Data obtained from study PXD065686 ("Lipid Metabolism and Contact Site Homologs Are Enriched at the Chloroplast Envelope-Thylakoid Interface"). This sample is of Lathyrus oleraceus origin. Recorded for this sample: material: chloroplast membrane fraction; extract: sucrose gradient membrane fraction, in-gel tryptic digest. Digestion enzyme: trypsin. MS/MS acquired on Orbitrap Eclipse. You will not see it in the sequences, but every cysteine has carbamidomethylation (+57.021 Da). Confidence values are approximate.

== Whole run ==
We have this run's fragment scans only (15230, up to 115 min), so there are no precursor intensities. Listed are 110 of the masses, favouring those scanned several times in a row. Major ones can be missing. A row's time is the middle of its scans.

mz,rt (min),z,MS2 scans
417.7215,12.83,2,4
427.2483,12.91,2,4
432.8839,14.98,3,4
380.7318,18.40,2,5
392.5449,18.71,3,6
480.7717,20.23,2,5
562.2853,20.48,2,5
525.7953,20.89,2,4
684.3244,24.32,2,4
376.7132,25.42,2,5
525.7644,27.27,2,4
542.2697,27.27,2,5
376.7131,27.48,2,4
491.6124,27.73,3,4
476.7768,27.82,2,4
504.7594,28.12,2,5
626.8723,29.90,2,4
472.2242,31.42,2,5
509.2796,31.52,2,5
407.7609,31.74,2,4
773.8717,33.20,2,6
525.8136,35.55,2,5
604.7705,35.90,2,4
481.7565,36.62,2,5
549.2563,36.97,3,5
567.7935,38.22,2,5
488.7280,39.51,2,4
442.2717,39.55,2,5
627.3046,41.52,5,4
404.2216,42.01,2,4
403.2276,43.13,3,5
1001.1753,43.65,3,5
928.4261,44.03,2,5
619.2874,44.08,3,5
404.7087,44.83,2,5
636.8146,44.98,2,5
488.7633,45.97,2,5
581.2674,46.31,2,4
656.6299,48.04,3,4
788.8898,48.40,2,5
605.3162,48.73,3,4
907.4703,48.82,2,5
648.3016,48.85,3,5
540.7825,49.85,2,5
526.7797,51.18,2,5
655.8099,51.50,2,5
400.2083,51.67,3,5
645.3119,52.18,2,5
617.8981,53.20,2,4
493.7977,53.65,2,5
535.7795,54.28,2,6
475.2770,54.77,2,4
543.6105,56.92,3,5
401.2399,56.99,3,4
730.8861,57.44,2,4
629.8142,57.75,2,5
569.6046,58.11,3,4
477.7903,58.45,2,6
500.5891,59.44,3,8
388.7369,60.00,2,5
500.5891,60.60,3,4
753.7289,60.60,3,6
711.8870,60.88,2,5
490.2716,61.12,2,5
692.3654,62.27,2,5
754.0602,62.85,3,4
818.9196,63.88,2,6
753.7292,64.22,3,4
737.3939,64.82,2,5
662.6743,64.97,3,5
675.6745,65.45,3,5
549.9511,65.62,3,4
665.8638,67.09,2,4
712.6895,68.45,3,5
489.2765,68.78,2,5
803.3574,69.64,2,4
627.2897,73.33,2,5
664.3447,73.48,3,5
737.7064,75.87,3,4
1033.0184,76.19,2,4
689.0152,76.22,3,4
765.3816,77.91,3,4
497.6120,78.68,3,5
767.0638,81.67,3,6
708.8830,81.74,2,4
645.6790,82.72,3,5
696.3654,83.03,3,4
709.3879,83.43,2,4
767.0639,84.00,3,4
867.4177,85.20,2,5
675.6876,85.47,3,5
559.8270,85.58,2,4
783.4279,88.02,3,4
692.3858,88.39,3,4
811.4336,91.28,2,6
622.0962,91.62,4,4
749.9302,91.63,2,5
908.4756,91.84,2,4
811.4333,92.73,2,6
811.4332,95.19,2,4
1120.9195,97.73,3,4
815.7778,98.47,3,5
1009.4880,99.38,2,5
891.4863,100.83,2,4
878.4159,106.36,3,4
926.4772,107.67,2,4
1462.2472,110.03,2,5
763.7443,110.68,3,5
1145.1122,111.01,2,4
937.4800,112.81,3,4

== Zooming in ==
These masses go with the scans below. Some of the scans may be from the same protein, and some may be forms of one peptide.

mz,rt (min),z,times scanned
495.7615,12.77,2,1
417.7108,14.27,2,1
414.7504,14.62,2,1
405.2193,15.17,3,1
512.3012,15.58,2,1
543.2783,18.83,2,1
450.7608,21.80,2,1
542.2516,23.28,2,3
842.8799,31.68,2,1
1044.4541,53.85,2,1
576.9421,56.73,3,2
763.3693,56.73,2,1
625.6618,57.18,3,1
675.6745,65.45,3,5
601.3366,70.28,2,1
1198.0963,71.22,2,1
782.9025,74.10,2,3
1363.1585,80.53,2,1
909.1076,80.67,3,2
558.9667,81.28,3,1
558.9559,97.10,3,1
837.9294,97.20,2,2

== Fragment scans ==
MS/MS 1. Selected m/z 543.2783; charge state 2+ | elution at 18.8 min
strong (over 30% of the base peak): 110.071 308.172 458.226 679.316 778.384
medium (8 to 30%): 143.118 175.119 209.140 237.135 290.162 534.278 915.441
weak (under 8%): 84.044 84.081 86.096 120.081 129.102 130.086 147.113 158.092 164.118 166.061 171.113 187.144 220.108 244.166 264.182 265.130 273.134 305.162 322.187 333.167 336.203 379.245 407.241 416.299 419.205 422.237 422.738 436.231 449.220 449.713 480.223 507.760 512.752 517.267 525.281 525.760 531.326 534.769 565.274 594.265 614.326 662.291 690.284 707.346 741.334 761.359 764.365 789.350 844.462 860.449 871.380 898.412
Assignments: 175.119 y(1); 322.187 y(2); 436.231 y(3); 565.274 y(4); 679.316 y(5); 778.384 y(6); 915.441 y(7); 458.226 y(7)++; 507.760 y(8)++; 171.113 b(2); 308.172 b(3); 407.241 b(4); 764.365 b(7); 158.092 y(1)-NH3; 305.162 y(2)-NH3; 419.205 y(3)-NH3; 662.291 y(5)-NH3; 761.359 y(6)-NH3; 898.412 y(7)-NH3; 449.220 y(7)-H2O++; 449.713 y(7)-NH3++; 290.162 b(3)-H2O; 143.118 a(2); 379.245 a(4); 534.278 prec-H2O++; 534.769 prec-NH3++; 209.140 int. VH-CO; 237.135 int. VH; 336.203 int. VHV; 480.223 int. HVNE; 84.044 imm. E-H2O; 110.071 imm. H; 120.081 imm. F
Peptide candidates:
1) AVHVNENFR (prob. 99%)
From: Thylakoid lumenal protein TL20.3, chloroplastic (KIW84_025236, A0A9D4YLC0)

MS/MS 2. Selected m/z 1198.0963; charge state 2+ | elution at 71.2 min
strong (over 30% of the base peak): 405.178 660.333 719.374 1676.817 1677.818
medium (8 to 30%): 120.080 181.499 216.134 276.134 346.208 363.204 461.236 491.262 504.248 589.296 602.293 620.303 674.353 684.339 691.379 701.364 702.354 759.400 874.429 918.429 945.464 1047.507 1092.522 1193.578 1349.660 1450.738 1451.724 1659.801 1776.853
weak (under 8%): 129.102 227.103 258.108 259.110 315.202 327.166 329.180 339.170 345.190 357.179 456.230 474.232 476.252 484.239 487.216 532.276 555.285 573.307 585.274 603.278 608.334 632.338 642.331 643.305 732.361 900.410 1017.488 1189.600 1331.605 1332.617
Assignments: 346.208 y(3); 461.236 y(4); 532.276 y(5); 589.296 y(6); 660.333 y(7); 759.400 y(8); 874.429 y(9); 1092.522 y(11); 1193.578 y(12); 1349.660 y(14); 1676.817 y(17); 216.134 b(2); 363.204 b(3); 491.262 b(4); 620.303 b(5); 719.374 b(6); 945.464 b(8); 1450.738 b(13); 129.102 y(1)-H2O; 329.180 y(3)-NH3; 642.331 y(7)-H2O; 643.305 y(7)-NH3; 1659.801 y(17)-NH3; 345.190 b(3)-H2O; 474.232 b(4)-NH3; 602.293 b(5)-H2O; 603.278 b(5)-NH3; 701.364 b(6)-H2O; 702.354 b(6)-NH3; 691.379 a(6); 1189.600 prec-NH3++; 227.103 int. PE; 258.108 int. QE; 276.134 int. FQ; 357.179 int. QEV; 405.178 int. FQE; 484.239 int. PETGV; 504.248 int. FQEV; 120.080 imm. F; 1677.818 y(17) M+1
Peptide candidates:
1) SKFQEVPETGVTFADVAGADQAK (prob. 99%)
From: AAA+ ATPase domain-containing protein (KIW84_050337, A0A9D5A987)

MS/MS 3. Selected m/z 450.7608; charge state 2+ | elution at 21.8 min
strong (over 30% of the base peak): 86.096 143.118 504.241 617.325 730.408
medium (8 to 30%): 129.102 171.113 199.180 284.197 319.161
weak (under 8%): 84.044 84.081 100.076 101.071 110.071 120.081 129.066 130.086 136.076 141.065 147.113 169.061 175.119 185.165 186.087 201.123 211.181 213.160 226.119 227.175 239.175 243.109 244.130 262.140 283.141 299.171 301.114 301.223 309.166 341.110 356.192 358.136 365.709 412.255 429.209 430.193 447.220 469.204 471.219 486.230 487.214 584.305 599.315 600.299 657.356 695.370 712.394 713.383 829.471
Assignments: 147.113 y(1); 262.140 y(2); 319.161 y(3); 447.220 y(4); 504.241 y(5); 617.325 y(6); 309.166 y(6)++; 730.408 y(7); 365.709 y(7)++; 829.471 y(8); 171.113 b(2); 284.197 b(3); 129.102 y(1)-H2O; 130.086 y(1)-NH3; 244.130 y(2)-H2O; 429.209 y(4)-H2O; 430.193 y(4)-NH3; 486.230 y(5)-H2O; 487.214 y(5)-NH3; 599.315 y(6)-H2O; 600.299 y(6)-NH3; 712.394 y(7)-H2O; 713.383 y(7)-NH3; 143.118 a(2); 185.165 int. VL-CO; 186.087 int. GQ; 199.180 int. LI-CO; 213.160 int. VL; 227.175 int. LI; 243.109 int. GQG; 299.171 int. IGQ; 301.114 int. QGD; 356.192 int. IGQG; 358.136 int. GQGD; 412.255 int. LIGQ; 84.044 imm. Q-NH3; 84.081 imm. K-NH3; 86.096 imm. L/I; 101.071 imm. Q
Peptide candidates:
1) AVLIGQGDK (prob. 99%)
From: NAD(P)-binding domain-containing protein (KIW84_022209, A0A9D4YBX7)

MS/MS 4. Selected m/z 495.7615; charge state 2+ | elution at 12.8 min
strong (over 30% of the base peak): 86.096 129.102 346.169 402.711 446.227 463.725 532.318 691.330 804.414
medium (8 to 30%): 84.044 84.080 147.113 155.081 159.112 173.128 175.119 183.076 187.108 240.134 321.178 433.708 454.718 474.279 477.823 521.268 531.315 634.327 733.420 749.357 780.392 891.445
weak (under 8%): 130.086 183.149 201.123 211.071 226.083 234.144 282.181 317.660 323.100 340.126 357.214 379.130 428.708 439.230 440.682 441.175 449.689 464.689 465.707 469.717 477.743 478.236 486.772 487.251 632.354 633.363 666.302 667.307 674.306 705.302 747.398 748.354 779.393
Assignments: 175.119 y(1); 474.279 y(4); 317.660 y(5)++; 691.330 y(6); 346.169 y(6)++; 804.414 y(7); 402.711 y(7)++; 891.445 y(8); 446.227 y(8)++; 187.108 b(2); 357.214 b(4); 674.306 y(6)-NH3; 282.181 b(3)-H2O; 159.112 a(2); 487.251 prec-NH3++; 173.128 int. SL-CO; 201.123 int. SL; 84.080 imm. K-NH3; 86.096 imm. L/I
Peptide candidates:
1) VSLGCGNKR (prob. 99%)
From: Thylakoid lumenal protein TL20.3, chloroplastic (KIW84_025236, A0A9D4YLC0)

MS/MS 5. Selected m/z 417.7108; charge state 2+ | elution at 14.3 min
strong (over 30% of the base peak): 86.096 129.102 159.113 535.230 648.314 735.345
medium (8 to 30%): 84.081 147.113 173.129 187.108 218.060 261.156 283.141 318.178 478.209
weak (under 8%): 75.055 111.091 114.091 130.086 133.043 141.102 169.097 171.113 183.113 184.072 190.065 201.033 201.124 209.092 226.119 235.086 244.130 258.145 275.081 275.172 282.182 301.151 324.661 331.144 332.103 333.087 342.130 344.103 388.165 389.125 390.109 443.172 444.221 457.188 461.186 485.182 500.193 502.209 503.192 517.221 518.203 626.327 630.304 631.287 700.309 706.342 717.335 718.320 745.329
Relative to scan 4, this peptide measures about 156.10 Da lighter. Shared peaks include that scan's b(2). Shifted by that mass, divided by the ion's charge: scan 4's y(4) to 318.178 (y(3) here), y(6) to 535.230 (y(5) here), y(7) to 648.314 (y(6) here), y(7)++ to 324.661 (y(6)++ here), y(8) to 735.345 (y(7) here).
Assignments: 147.113 y(1); 261.156 y(2); 318.178 y(3); 478.209 y(4); 535.230 y(5); 648.314 y(6); 324.661 y(6)++; 735.345 y(7); 187.108 b(2); 129.102 y(1)-H2O; 130.086 y(1)-NH3; 244.130 y(2)-NH3; 301.151 y(3)-NH3; 461.186 y(4)-NH3; 518.203 y(5)-NH3; 631.287 y(6)-NH3; 717.335 y(7)-H2O; 718.320 y(7)-NH3; 169.097 b(2)-H2O; 282.182 b(3)-H2O; 159.113 a(2); 171.113 int. LG; 173.129 int. SL-CO; 183.113 int. SL-H2O; 190.065 int. GC-CO; 201.124 int. SL; 218.060 int. GC; 258.145 int. SLG; 275.081 int. GCG; 331.144 int. LGC; 332.103 int. CGN; 388.165 int. LGCG; 389.125 int. GCGN; 84.081 imm. K-NH3; 86.096 imm. L/I; 133.043 imm. C(cam)
Peptide candidates:
1) VSLGCGNK (prob. 99%)
From: Thylakoid lumenal protein TL20.3, chloroplastic (KIW84_025236, A0A9D4YLC0)

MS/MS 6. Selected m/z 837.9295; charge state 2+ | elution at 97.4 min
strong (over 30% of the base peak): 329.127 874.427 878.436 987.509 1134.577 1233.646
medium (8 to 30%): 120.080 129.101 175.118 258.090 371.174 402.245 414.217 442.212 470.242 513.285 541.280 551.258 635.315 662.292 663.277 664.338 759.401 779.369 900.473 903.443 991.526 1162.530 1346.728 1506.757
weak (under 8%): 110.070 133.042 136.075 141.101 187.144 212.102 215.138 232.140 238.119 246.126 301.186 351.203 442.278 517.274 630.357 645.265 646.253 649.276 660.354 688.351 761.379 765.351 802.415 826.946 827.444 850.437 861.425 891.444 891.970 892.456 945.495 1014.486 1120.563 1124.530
Assignments: 175.118 y(1); 232.140 y(2); 402.245 y(4); 517.274 y(5); 630.357 y(6); 759.401 y(7); 874.427 y(8); 987.509 y(9); 1134.577 y(10); 1233.646 y(11); 1346.728 y(12); 1506.757 y(13); 802.415 y(14)++; 329.127 b(3); 442.212 b(4); 541.280 b(5); 688.351 b(6); 141.101 a(2); 414.217 a(4); 513.285 a(5); 660.354 a(6); 258.090 int. PC; 371.174 int. PCI; 470.242 int. PCIV; 120.080 imm. F; 133.042 imm. C(cam)
Peptide candidates:
1) APCIVFIDEIDAVGR (prob. 99%)
From: AAA+ ATPase domain-containing protein (KIW84_050337, A0A9D5A987)

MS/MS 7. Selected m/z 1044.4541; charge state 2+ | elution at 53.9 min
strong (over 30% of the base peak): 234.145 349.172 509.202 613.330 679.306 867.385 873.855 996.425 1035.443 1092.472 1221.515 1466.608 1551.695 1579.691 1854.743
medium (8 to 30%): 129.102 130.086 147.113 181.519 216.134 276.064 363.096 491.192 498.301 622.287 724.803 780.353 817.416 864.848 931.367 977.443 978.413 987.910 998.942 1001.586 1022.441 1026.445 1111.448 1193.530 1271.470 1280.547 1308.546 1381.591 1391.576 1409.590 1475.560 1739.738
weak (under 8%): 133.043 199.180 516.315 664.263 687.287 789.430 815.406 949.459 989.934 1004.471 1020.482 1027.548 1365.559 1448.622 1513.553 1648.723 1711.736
Assignments: 147.113 y(1); 234.145 y(2); 349.172 y(3); 509.202 y(4); 622.287 y(5); 679.306 y(6); 780.353 y(7); 867.385 y(8); 996.425 y(9); 1111.448 y(10); 1271.470 y(11); 1475.560 y(13); 873.855 y(15)++; 931.367 y(16)++; 987.910 y(17)++; 498.301 b(4); 613.330 b(5); 817.416 b(7); 977.443 b(8); 1092.472 b(9); 1221.515 b(10); 1308.546 b(11); 1409.590 b(12); 1466.608 b(13); 1579.691 b(14); 1739.738 b(15); 1854.743 b(16); 129.102 y(1)-H2O; 130.086 y(1)-NH3; 216.134 y(2)-H2O; 491.192 y(4)-H2O; 978.413 y(9)-H2O; 864.848 y(15)-H2O++; 1391.576 b(12)-H2O; 1448.622 b(13)-H2O; 724.803 b(13)-H2O++; 199.180 a(2); 1280.547 a(11); 1381.591 a(12); 1551.695 a(14); 1711.736 a(15); 1035.443 prec-H2O++; 276.064 int. CD; 363.096 int. CDS; 133.043 imm. C(cam)
Peptide candidates:
1) LLDRDGFCDESTGLCDSK (prob. 99%)
From: Thylakoid lumenal protein TL20.3, chloroplastic (KIW84_025236, A0A9D4YLC0)

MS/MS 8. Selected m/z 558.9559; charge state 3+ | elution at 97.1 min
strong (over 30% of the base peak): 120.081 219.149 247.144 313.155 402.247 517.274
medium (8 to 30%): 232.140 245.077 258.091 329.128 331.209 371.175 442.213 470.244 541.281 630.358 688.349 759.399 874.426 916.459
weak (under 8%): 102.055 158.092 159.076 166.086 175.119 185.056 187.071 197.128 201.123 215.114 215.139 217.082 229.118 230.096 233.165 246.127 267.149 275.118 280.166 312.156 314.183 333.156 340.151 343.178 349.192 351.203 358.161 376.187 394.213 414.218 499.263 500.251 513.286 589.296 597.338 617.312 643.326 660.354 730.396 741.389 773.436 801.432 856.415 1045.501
Same neutral mass as scan 6, at another charge and at about the same time. The peaks in common include scan 6's b(6), y(1), y(2), y(4), y(5), y(6), y(7) and y(8).
Assignments: 175.119 y(1); 232.140 y(2); 331.209 y(3); 402.247 y(4); 517.274 y(5); 630.358 y(6); 759.399 y(7); 874.426 y(8); 329.128 b(3); 442.213 b(4); 541.281 b(5); 688.349 b(6); 801.432 b(7); 916.459 b(8); 1045.501 b(9); 158.092 y(1)-NH3; 215.114 y(2)-NH3; 314.183 y(3)-NH3; 499.263 y(5)-H2O; 500.251 y(5)-NH3; 741.389 y(7)-H2O; 856.415 y(8)-H2O; 414.218 a(4); 513.286 a(5); 660.354 a(6); 773.436 a(7); 159.076 int. DA-CO; 187.071 int. DA; 201.123 int. ID-CO; 217.082 int. DE-CO; 219.149 int. VF-CO; 229.118 int. ID; 230.096 int. PC-CO; 245.077 int. DE; 247.144 int. VF; 258.091 int. PC; 340.151 int. IDE-H2O; 358.161 int. IDE; 371.175 int. PCI; 376.187 int. FID; 470.244 int. PCIV; 617.312 int. PCIVF; 730.396 int. PCIVFI; 102.055 imm. E; 120.081 imm. F
Peptide candidates:
1) APCIVFIDEIDAVGR (prob. 99%)
From: AAA+ ATPase domain-containing protein (KIW84_050337, A0A9D5A987)

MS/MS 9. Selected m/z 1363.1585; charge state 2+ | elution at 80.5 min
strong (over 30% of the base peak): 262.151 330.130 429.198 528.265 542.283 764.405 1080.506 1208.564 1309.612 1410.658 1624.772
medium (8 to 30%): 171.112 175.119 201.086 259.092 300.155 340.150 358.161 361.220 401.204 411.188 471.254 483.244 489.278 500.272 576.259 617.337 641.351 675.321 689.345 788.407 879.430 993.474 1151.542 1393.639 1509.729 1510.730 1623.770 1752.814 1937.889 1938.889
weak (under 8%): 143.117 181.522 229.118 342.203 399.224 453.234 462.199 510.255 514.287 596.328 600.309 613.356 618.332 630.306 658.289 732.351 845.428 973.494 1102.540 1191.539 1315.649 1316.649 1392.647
Assignments: 175.119 y(1); 262.151 y(2); 361.220 y(3); 489.278 y(4); 617.337 y(5); 764.405 y(6); 879.430 y(7); 993.474 y(8); 1080.506 y(9); 1151.542 y(10); 1208.564 y(11); 1309.612 y(12); 1410.658 y(13); 1509.729 y(14); 1623.770 y(15); 1752.814 y(16); 1937.889 y(18); 171.112 b(2); 300.155 b(3); 429.198 b(4); 528.265 b(5); 641.351 b(6); 973.494 b(9); 1102.540 b(10); 1315.649 b(12); 600.309 y(5)-NH3; 1191.539 y(11)-NH3; 1392.647 y(13)-H2O; 1393.639 y(13)-NH3; 411.188 b(4)-H2O; 510.255 b(5)-H2O; 143.117 a(2); 401.204 a(4); 500.272 a(5); 613.356 a(6); 201.086 int. AE; 229.118 int. EV; 259.092 int. EE; 330.130 int. AEE; 340.150 int. EEV-H2O; 342.203 int. EVI; 358.161 int. EEV; 462.199 int. FGQE; 1316.649 b(12) M+1; 1510.730 y(14) M+1; 1624.772 y(15) M+1; 1938.889 y(18) M+1
Peptide candidates:
1) VAEEVIFGQENVTTGASNDFQQVSR (prob. 99%)
From: AAA+ ATPase domain-containing protein (KIW84_050337, A0A9D5A987)

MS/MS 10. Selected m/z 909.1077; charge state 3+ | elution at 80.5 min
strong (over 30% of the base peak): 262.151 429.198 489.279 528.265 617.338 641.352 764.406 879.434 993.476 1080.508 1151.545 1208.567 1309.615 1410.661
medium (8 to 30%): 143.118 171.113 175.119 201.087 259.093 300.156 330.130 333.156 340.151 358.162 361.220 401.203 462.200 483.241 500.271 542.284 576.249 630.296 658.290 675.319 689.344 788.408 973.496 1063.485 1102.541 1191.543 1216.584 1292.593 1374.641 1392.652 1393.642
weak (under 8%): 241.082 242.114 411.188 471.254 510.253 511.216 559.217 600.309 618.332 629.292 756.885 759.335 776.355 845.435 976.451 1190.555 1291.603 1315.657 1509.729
The same neutral mass as scan 9, in a different charge state and at about the same time. Recurring here: that scan's y(7), y(8), y(9), y(10), y(11), y(12), y(13) and y(14).
Assignments: 175.119 y(1); 262.151 y(2); 361.220 y(3); 489.279 y(4); 617.338 y(5); 764.406 y(6); 879.434 y(7); 993.476 y(8); 1080.508 y(9); 1151.545 y(10); 1208.567 y(11); 1309.615 y(12); 1410.661 y(13); 1509.729 y(14); 171.113 b(2); 300.156 b(3); 429.198 b(4); 528.265 b(5); 641.352 b(6); 845.435 b(8); 973.496 b(9); 1102.541 b(10); 1216.584 b(11); 1315.657 b(12); 600.309 y(5)-NH3; 976.451 y(8)-NH3; 1063.485 y(9)-NH3; 1190.555 y(11)-H2O; 1191.543 y(11)-NH3; 1291.603 y(12)-H2O; 1292.593 y(12)-NH3; 1392.652 y(13)-H2O; 1393.642 y(13)-NH3; 411.188 b(4)-H2O; 510.253 b(5)-H2O; 143.118 a(2); 401.203 a(4); 500.271 a(5); 201.087 int. AE; 241.082 int. EE-H2O; 259.093 int. EE; 330.130 int. AEE; 333.156 int. FGQ; 340.151 int. EEV-H2O; 358.162 int. EEV; 462.200 int. FGQE
Peptide candidates:
1) VAEEVIFGQENVTTGASNDFQQVSR (prob. 99%)
From: AAA+ ATPase domain-containing protein (KIW84_050337, A0A9D5A987)

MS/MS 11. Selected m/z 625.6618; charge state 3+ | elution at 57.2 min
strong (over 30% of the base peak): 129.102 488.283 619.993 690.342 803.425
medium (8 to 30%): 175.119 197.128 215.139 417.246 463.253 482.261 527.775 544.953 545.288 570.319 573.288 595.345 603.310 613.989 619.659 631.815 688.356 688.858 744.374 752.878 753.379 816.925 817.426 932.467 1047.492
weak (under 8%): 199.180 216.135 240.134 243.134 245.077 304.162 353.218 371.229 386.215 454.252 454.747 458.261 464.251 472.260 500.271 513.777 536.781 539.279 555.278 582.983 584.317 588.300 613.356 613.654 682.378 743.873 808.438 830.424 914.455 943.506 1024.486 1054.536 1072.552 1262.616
Assignments: 175.119 y(1); 304.162 y(2); 417.246 y(3); 488.283 y(4); 603.310 y(5); 690.342 y(6); 803.425 y(7); 932.467 y(8); 1047.492 y(9); 588.300 y(10)++; 1262.616 y(11); 631.815 y(11)++; 688.356 y(12)++; 752.878 y(13)++; 816.925 y(14)++; 544.953 y(14)+++; 243.134 b(2); 371.229 b(3); 500.271 b(4); 613.356 b(5); 943.506 b(8); 472.260 b(8)++; 1072.552 b(9); 536.781 b(9)++; 914.455 y(8)-H2O; 743.873 y(13)-H2O++; 353.218 b(3)-H2O; 482.261 b(4)-H2O; 595.345 b(5)-H2O; 682.378 b(6)-H2O; 463.253 b(8)-H2O++; 1054.536 b(9)-H2O; 527.775 b(9)-H2O++; 584.317 b(10)-H2O++; 215.139 a(2); 619.659 prec-H2O+++; 216.135 int. SK; 245.077 int. DE; 458.261 int. KEIS; 545.288 y(14)+++ M+1; 688.858 y(12)++ M+1; 744.374 y(13)-H2O++ M+1; 753.379 y(13)++ M+1; 817.426 y(14)++ M+1
Peptide candidates:
1) ELKEISKDEISDALER (prob. 99%)
From: AAA+ ATPase domain-containing protein (KIW84_050337, A0A9D5A987)

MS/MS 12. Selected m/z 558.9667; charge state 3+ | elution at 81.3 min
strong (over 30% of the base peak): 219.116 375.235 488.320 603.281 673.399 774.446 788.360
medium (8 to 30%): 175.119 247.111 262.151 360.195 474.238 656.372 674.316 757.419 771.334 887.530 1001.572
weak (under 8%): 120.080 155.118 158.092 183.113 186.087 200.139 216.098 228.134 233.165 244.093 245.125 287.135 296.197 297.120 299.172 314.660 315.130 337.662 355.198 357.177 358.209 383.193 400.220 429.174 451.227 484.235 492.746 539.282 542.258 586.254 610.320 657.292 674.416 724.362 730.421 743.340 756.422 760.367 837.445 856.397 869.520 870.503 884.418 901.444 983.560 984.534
Assignments: 175.119 y(1); 262.151 y(2); 375.235 y(3); 488.320 y(4); 673.399 y(6); 774.446 y(7); 887.530 y(8); 1001.572 y(9); 247.111 b(2); 360.195 b(3); 474.238 b(4); 603.281 b(5); 674.316 b(6); 788.360 b(7); 901.444 b(8); 158.092 y(1)-NH3; 245.125 y(2)-NH3; 358.209 y(3)-NH3; 656.372 y(6)-NH3; 757.419 y(7)-NH3; 869.520 y(8)-H2O; 870.503 y(8)-NH3; 983.560 y(9)-H2O; 183.113 b(2)-CH4SO; 296.197 b(3)-CH4SO; 539.282 b(5)-CH4SO; 586.254 b(5)-NH3; 610.320 b(6)-CH4SO; 657.292 b(6)-NH3; 724.362 b(7)-CH4SO; 771.334 b(7)-NH3; 837.445 b(8)-CH4SO; 884.418 b(8)-NH3; 219.116 a(2); 760.367 a(7); 186.087 int. AN; 200.139 int. LN-CO; 216.098 int. TN; 228.134 int. LN; 244.093 int. NE; 287.135 int. TNA; 297.120 int. NEA-H2O; 299.172 int. ANL; 315.130 int. NEA; 357.177 int. LNE; 400.220 int. ANLT; 429.174 int. NEAN
Peptide candidates:
1) M(ox)VLNEANLTNAILSR (prob. 99%)
From: Thylakoid lumenal protein TL20.3, chloroplastic (KIW84_025236, A0A9D4YLC0)

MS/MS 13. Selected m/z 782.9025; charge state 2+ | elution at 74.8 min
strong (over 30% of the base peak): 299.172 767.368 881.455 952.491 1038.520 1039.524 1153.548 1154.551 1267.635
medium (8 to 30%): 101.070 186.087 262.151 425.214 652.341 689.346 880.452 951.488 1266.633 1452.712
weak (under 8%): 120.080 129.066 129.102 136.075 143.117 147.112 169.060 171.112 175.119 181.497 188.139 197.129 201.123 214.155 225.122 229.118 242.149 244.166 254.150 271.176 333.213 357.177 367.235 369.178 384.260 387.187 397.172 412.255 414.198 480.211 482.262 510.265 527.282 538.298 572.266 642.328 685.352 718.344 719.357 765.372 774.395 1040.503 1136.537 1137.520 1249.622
Assignments: nothing assigned
Peptide candidates: no confident match

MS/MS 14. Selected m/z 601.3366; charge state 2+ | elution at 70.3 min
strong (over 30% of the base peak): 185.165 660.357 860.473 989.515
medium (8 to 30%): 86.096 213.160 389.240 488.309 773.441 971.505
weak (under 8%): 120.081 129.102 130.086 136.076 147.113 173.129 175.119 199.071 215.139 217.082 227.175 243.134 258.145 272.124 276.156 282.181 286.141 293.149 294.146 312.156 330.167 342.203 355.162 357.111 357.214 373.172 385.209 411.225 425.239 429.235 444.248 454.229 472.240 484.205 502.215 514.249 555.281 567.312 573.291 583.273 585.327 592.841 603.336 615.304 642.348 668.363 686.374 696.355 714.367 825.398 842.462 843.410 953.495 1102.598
Assignments: 147.113 y(1); 276.156 y(2); 389.240 y(3); 488.309 y(4); 603.336 y(5); 660.357 y(6); 773.441 y(7); 860.473 y(8); 989.515 y(9); 1102.598 y(10); 213.160 b(2); 342.203 b(3); 429.235 b(4); 714.367 b(7); 129.102 y(1)-H2O; 130.086 y(1)-NH3; 258.145 y(2)-H2O; 585.327 y(5)-H2O; 642.348 y(6)-H2O; 842.462 y(8)-H2O; 971.505 y(9)-H2O; 411.225 b(4)-H2O; 696.355 b(7)-H2O; 185.165 a(2); 686.374 a(7); 199.071 int. ES-H2O; 215.139 int. IE-CO; 217.082 int. ES; 243.134 int. IE; 272.124 int. GDV; 286.141 int. LGD; 312.156 int. IES-H2O; 330.167 int. IES; 373.172 int. SLGD; 385.209 int. LGDV; 86.096 imm. L/I
Peptide candidates:
1) VIESLGDVLEK (prob. 99%)
From: Translation initiation factor IF-2, chloroplastic (KIW84_010146, A0A9D4YJ53)

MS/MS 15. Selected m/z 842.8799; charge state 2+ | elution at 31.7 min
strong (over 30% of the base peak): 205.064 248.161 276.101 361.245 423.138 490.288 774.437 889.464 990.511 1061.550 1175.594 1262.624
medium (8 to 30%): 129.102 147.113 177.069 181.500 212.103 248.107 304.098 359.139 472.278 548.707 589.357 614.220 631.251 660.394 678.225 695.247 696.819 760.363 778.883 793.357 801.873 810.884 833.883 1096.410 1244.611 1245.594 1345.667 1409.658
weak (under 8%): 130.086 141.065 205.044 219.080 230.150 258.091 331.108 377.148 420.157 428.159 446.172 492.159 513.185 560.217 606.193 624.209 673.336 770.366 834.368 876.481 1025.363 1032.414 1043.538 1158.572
Assignments: 147.113 y(1); 248.161 y(2); 361.245 y(3); 490.288 y(4); 589.357 y(5); 660.394 y(6); 774.437 y(7); 889.464 y(8); 990.511 y(9); 1061.550 y(10); 1175.594 y(11); 1262.624 y(12); 1409.658 y(13); 205.064 b(2); 276.101 b(3); 423.138 b(4); 624.209 b(6); 695.247 b(7); 1025.363 b(10); 1096.410 b(11); 129.102 y(1)-H2O; 130.086 y(1)-NH3; 230.150 y(2)-H2O; 472.278 y(4)-H2O; 1043.538 y(10)-H2O; 1158.572 y(11)-NH3; 1244.611 y(12)-H2O; 1245.594 y(12)-NH3; 1345.667 y(13)-CH4SO; 696.819 y(13)-NH3++; 760.363 y(15)-H2O++; 141.065 b(2)-CH4SO; 212.103 b(3)-CH4SO; 258.091 b(3)-H2O; 359.139 b(4)-CH4SO; 446.172 b(5)-CH4SO; 492.159 b(5)-H2O; 560.217 b(6)-CH4SO; 631.251 b(7)-CH4SO; 678.225 b(7)-NH3; 177.069 a(2); 248.107 a(3); 810.884 prec-CH4SO++; 833.883 prec-H2O++; 834.368 prec-NH3++; 219.080 int. AM(ox); 420.157 int. AM(ox)SN
Peptide candidates:
1) M(ox)GAM(ox)SNATDNAVELTK (prob. 99%)
From: ATP synthase gamma chain, chloroplastic (KIW84_054941, A0A9D5AJ54)

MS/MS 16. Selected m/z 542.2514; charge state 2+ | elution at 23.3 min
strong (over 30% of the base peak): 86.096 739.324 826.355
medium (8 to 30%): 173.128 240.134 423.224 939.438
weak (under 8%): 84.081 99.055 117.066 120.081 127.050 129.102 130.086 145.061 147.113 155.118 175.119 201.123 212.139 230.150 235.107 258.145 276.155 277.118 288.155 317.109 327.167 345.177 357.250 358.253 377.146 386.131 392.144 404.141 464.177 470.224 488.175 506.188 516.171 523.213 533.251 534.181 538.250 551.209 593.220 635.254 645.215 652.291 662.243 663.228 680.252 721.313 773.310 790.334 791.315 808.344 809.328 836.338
Assignments: 147.113 y(1); 276.155 y(2); 423.224 y(3); 538.250 y(4); 652.291 y(5); 739.324 y(6); 826.355 y(7); 939.438 y(8); 470.224 y(8)++; 145.061 b(2); 258.145 b(3); 345.177 b(4); 808.344 b(8); 129.102 y(1)-H2O; 130.086 y(1)-NH3; 721.313 y(6)-H2O; 809.328 y(7)-NH3; 127.050 b(2)-H2O; 240.134 b(3)-H2O; 327.167 b(4)-H2O; 790.334 b(8)-H2O; 791.315 b(8)-NH3; 117.066 a(2); 230.150 a(3); 533.251 prec-H2O++; 173.128 int. SI-CO; 201.123 int. SI; 277.118 int. FE; 288.155 int. SIS; 317.109 int. SND; 377.146 int. NDF; 392.144 int. DFE; 404.141 int. SSND; 464.177 int. SNDF; 506.188 int. NDFE; 84.081 imm. K-NH3; 86.096 imm. L/I; 120.081 imm. F
Peptide candidates:
1) GSISSNDFEK (prob. 99%)
From: Outer envelope pore protein 16, chloroplastic (OEP16, Q41050)

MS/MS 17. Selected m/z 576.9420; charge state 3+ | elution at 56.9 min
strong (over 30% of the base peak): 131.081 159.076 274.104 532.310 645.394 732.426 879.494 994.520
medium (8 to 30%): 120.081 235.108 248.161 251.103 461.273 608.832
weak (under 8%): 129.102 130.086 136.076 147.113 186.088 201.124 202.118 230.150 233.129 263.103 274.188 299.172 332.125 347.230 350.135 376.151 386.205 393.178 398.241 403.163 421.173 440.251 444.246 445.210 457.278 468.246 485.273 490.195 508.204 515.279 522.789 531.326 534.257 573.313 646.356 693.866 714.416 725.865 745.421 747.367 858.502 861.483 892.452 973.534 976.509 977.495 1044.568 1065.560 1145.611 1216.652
Assignments: 274.188 y(2); 202.118 y(3)++; 531.326 y(4); 646.356 y(5); 745.421 y(6); 858.502 y(7); 973.534 y(8); 1044.568 y(9); 522.789 y(9)++; 1145.611 y(10); 573.313 y(10)++; 1216.652 y(11); 608.832 y(11)++; 725.865 y(13)++; 386.205 y(3)-NH3; 693.866 y(13)-CH4SO++; 251.103 a(2); 136.076 imm. Y
Peptide candidates:
1) DYSM(ox)ATADIVDKEVR (prob. 90%)
From: AAA+ ATPase domain-containing protein (KIW84_050337, A0A9D5A987)

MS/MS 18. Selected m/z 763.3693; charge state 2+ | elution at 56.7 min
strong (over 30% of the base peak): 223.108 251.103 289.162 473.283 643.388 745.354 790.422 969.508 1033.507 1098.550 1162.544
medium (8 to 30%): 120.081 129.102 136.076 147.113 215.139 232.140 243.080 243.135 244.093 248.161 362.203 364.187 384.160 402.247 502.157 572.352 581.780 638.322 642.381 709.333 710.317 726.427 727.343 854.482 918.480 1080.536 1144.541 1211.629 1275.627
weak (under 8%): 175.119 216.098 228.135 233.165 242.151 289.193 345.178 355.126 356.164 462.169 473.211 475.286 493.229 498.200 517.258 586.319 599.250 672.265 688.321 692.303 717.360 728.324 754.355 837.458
Assignments: 175.119 y(1); 232.140 y(2); 289.162 y(3); 402.247 y(4); 473.283 y(5); 572.352 y(6); 643.388 y(7); 790.422 y(8); 918.480 y(9); 1033.507 y(10); 517.258 y(10)++; 1162.544 y(11); 581.780 y(11)++; 1275.627 y(12); 638.322 y(12)++; 251.103 b(2); 364.187 b(3); 493.229 b(4); 726.427 y(8)-CH4SO; 854.482 y(9)-CH4SO; 969.508 y(10)-CH4SO; 1098.550 y(11)-CH4SO; 1144.541 y(11)-H2O; 223.108 a(2); 215.139 int. LE-CO; 216.098 int. N(deam)Q-CO; 228.135 int. LGG; 242.151 int. AVA; 243.135 int. LE; 244.093 int. N(deam)Q; 136.076 imm. Y
Peptide candidates:
1) SYLEN(deam)QM(ox)AVALGGR (prob. 98%)
From: AAA+ ATPase domain-containing protein (KIW84_050337, A0A9D5A987)

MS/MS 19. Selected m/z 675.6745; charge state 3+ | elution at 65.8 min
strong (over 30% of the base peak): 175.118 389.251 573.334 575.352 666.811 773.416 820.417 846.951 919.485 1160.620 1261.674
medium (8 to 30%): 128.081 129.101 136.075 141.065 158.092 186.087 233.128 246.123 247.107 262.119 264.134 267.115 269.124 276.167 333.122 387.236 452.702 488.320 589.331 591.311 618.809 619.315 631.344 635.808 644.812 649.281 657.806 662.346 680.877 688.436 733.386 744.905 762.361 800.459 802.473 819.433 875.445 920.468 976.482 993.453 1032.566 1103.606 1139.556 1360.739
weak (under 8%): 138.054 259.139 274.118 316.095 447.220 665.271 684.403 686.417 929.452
Assignments: 389.251 y(3); 591.311 y(5); 662.346 y(6); 733.386 y(7); 820.417 y(8); 919.485 y(9); 1032.566 y(10); 1103.606 y(11); 1160.620 y(12); 1261.674 y(13); 631.344 y(13)++; 1360.739 y(14); 680.877 y(14)++; 744.905 y(16)++; 773.416 y(17)++; 846.951 y(18)++; 920.468 y(19)++; 186.087 b(2); 333.122 b(3); 665.271 b(7); 993.453 b(11); 129.101 y(1)-H2O; 269.124 b(3)-CH4SO; 316.095 b(3)-NH3; 929.452 b(11)-CH4SO; 158.092 a(2); 262.119 int. FGG
Peptide candidates:
1) NAM(ox)FGGAVTGALVSAASN(deam)NKK (prob. 95%)
2) NAM(ox)FGGAVTGALVSAASNN(deam)KK (prob. 5%)
These differ only in where the modification sits.
From: Outer envelope pore protein 16, chloroplastic (OEP16, Q41050)

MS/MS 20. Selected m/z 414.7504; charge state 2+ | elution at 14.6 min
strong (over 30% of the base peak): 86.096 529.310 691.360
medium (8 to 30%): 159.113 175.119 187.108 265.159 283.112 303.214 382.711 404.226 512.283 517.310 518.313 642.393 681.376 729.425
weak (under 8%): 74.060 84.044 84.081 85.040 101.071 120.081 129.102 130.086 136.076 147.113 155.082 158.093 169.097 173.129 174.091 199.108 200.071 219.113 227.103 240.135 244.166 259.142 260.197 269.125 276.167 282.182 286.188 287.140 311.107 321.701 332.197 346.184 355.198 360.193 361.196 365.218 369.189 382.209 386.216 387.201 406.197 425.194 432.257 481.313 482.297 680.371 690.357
Assignments: 175.119 y(1); 303.214 y(2); 432.257 y(3); 529.310 y(4); 265.159 y(4)++; 642.393 y(5); 321.701 y(5)++; 729.425 y(6); 365.218 y(6)++; 187.108 b(2); 158.093 y(1)-NH3; 286.188 y(2)-NH3; 512.283 y(4)-NH3; 169.097 b(2)-H2O; 282.182 b(3)-H2O; 159.113 a(2); 199.108 int. PE-CO; 227.103 int. PE; 355.198 int. PEK; 84.044 imm. E-H2O; 84.081 imm. K-NH3; 86.096 imm. L/I
Peptide candidates:
1) VSIPEKR (prob. 99%)
From: Tocopherol cyclase (KIW84_050747, A0A9D5ACW0)

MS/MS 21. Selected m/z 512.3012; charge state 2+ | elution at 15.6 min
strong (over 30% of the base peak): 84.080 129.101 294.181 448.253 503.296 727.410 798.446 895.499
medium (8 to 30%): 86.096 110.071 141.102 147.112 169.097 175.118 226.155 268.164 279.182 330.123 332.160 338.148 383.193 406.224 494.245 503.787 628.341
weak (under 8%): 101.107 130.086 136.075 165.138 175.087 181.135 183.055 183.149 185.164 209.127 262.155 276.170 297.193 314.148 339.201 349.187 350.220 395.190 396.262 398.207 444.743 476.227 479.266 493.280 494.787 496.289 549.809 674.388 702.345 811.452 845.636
Assignments: 175.118 y(1); 628.341 y(6); 727.410 y(7); 798.446 y(8); 895.499 y(9); 448.253 y(9)++; 226.155 b(2); 297.193 b(3); 396.262 b(4); 496.289 y(5)-NH3; 209.127 b(2)-NH3; 279.182 b(3)-H2O; 493.280 b(5)-H2O; 101.107 a(1); 503.296 prec-H2O++; 503.787 prec-NH3++; 141.102 int. PA-CO; 169.097 int. PA; 268.164 int. PAV; 339.201 int. PAVA; 383.193 int. PAVD; 84.080 imm. K-NH3
Peptide candidates:
1) KPAVDPAVAR (prob. 99%)
From: Translation initiation factor IF-2, chloroplastic (KIW84_010146, A0A9D4YJ53)

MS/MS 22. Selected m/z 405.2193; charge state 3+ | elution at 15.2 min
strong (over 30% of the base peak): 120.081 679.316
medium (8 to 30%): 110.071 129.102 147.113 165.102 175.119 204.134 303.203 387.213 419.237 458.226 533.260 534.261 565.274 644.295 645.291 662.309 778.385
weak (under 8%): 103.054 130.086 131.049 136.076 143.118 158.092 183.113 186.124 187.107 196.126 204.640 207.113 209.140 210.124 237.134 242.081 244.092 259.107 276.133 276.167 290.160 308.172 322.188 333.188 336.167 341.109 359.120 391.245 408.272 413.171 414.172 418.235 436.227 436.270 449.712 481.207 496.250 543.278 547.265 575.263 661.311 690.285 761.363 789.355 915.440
Against scan 1, this peptide measures about 128.09 Da heavier. The peaks in common include scan 1's y(1), y(2), y(3), y(4), y(5), y(6), y(7) and y(7)++. Moved by the same mass: scan 1's b(3) to 436.270 (b(4) here).
Assignments: 175.119 y(1); 322.188 y(2); 436.227 y(3); 565.274 y(4); 679.316 y(5); 778.385 y(6); 915.440 y(7); 458.226 y(7)++; 543.278 y(9)++; 436.270 b(4); 158.092 y(1)-NH3; 547.265 y(4)-H2O; 661.311 y(5)-H2O; 761.363 y(6)-NH3; 449.712 y(7)-NH3++; 183.113 b(2)-NH3; 419.237 b(4)-NH3; 210.124 b(4)-NH3++; 408.272 a(4); 209.140 int. VH-CO; 237.134 int. VH; 244.092 int. NE; 308.172 int. AVH; 110.071 imm. H; 120.081 imm. F
Peptide candidates:
1) KAVHVNENFR (prob. 99%)
From: Thylakoid lumenal protein TL20.3, chloroplastic (KIW84_025236, A0A9D4YLC0)

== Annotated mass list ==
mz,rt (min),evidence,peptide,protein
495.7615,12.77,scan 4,VSLGCGNKR,"Thylakoid lumenal protein TL20.3, chloroplastic (A0A9D4YLC0)"
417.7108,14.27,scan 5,VSLGCGNK,"Thylakoid lumenal protein TL20.3, chloroplastic (A0A9D4YLC0)"
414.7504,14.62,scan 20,VSIPEKR,Tocopherol cyclase (A0A9D5ACW0)
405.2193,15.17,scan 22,KAVHVNENFR,"Thylakoid lumenal protein TL20.3, chloroplastic (A0A9D4YLC0)"
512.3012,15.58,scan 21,KPAVDPAVAR,"Translation initiation factor IF-2, chloroplastic (A0A9D4YJ53)"
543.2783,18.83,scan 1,AVHVNENFR,"Thylakoid lumenal protein TL20.3, chloroplastic (A0A9D4YLC0)"
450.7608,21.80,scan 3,AVLIGQGDK,NAD(P)-binding domain-containing protein (A0A9D4YBX7)
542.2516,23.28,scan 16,GSISSNDFEK,OEP16
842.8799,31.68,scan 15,M(ox)GAM(ox)SNATDNAVELTK,"ATP synthase gamma chain, chloroplastic (A0A9D5AJ54)"
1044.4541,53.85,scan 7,LLDRDGFCDESTGLCDSK,"Thylakoid lumenal protein TL20.3, chloroplastic (A0A9D4YLC0)"
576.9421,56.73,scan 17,DYSM(ox)ATADIVDKEVR,AAA+ ATPase domain-containing protein (A0A9D5A987)
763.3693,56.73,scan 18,SYLEN(deam)QM(ox)AVALGGR,AAA+ ATPase domain-containing protein (A0A9D5A987)
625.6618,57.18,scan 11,ELKEISKDEISDALER,AAA+ ATPase domain-containing protein (A0A9D5A987)
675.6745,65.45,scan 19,NAM(ox)FGGAVTGALVSAASN(deam)NKK (site uncertain),OEP16
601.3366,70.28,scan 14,VIESLGDVLEK,"Translation initiation factor IF-2, chloroplastic (A0A9D4YJ53)"
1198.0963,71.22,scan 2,SKFQEVPETGVTFADVAGADQAK,AAA+ ATPase domain-containing protein (A0A9D5A987)
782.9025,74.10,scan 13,not assigned,-
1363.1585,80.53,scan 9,VAEEVIFGQENVTTGASNDFQQVSR,AAA+ ATPase domain-containing protein (A0A9D5A987)
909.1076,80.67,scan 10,VAEEVIFGQENVTTGASNDFQQVSR,AAA+ ATPase domain-containing protein (A0A9D5A987)
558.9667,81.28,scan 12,M(ox)VLNEANLTNAILSR,"Thylakoid lumenal protein TL20.3, chloroplastic (A0A9D4YLC0)"
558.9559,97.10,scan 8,APCIVFIDEIDAVGR,AAA+ ATPase domain-containing protein (A0A9D5A987)
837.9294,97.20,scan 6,APCIVFIDEIDAVGR,AAA+ ATPase domain-containing protein (A0A9D5A987)

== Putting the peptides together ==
- Scans 1, 4, 5, 7, 12 and 22: 6 peptides of Thylakoid lumenal protein TL20.3, chloroplastic (KIW84_025236, A0A9D4YLC0). These scans cover residues 99-108, 155-169, 217-225 and 244-261 of its 261 residues.
- Scans 2, 6, 8, 9, 10, 11, 17 and 18: 6 peptides of AAA+ ATPase domain-containing protein (KIW84_050337, A0A9D5A987). These scans cover residues 246-268, 351-365, 483-498, 570-608 and 646-660 of its 713 residues.
- Scans 14 and 21: 2 peptides of Translation initiation factor IF-2, chloroplastic (KIW84_010146, A0A9D4YJ53). These scans cover residues 138-148 and 320-329 of its 1022 residues.
- Scans 16 and 19: 2 peptides of Outer envelope pore protein 16, chloroplastic (OEP16, Q41050). These scans cover residues 56-65 and 102-122 of its 146 residues.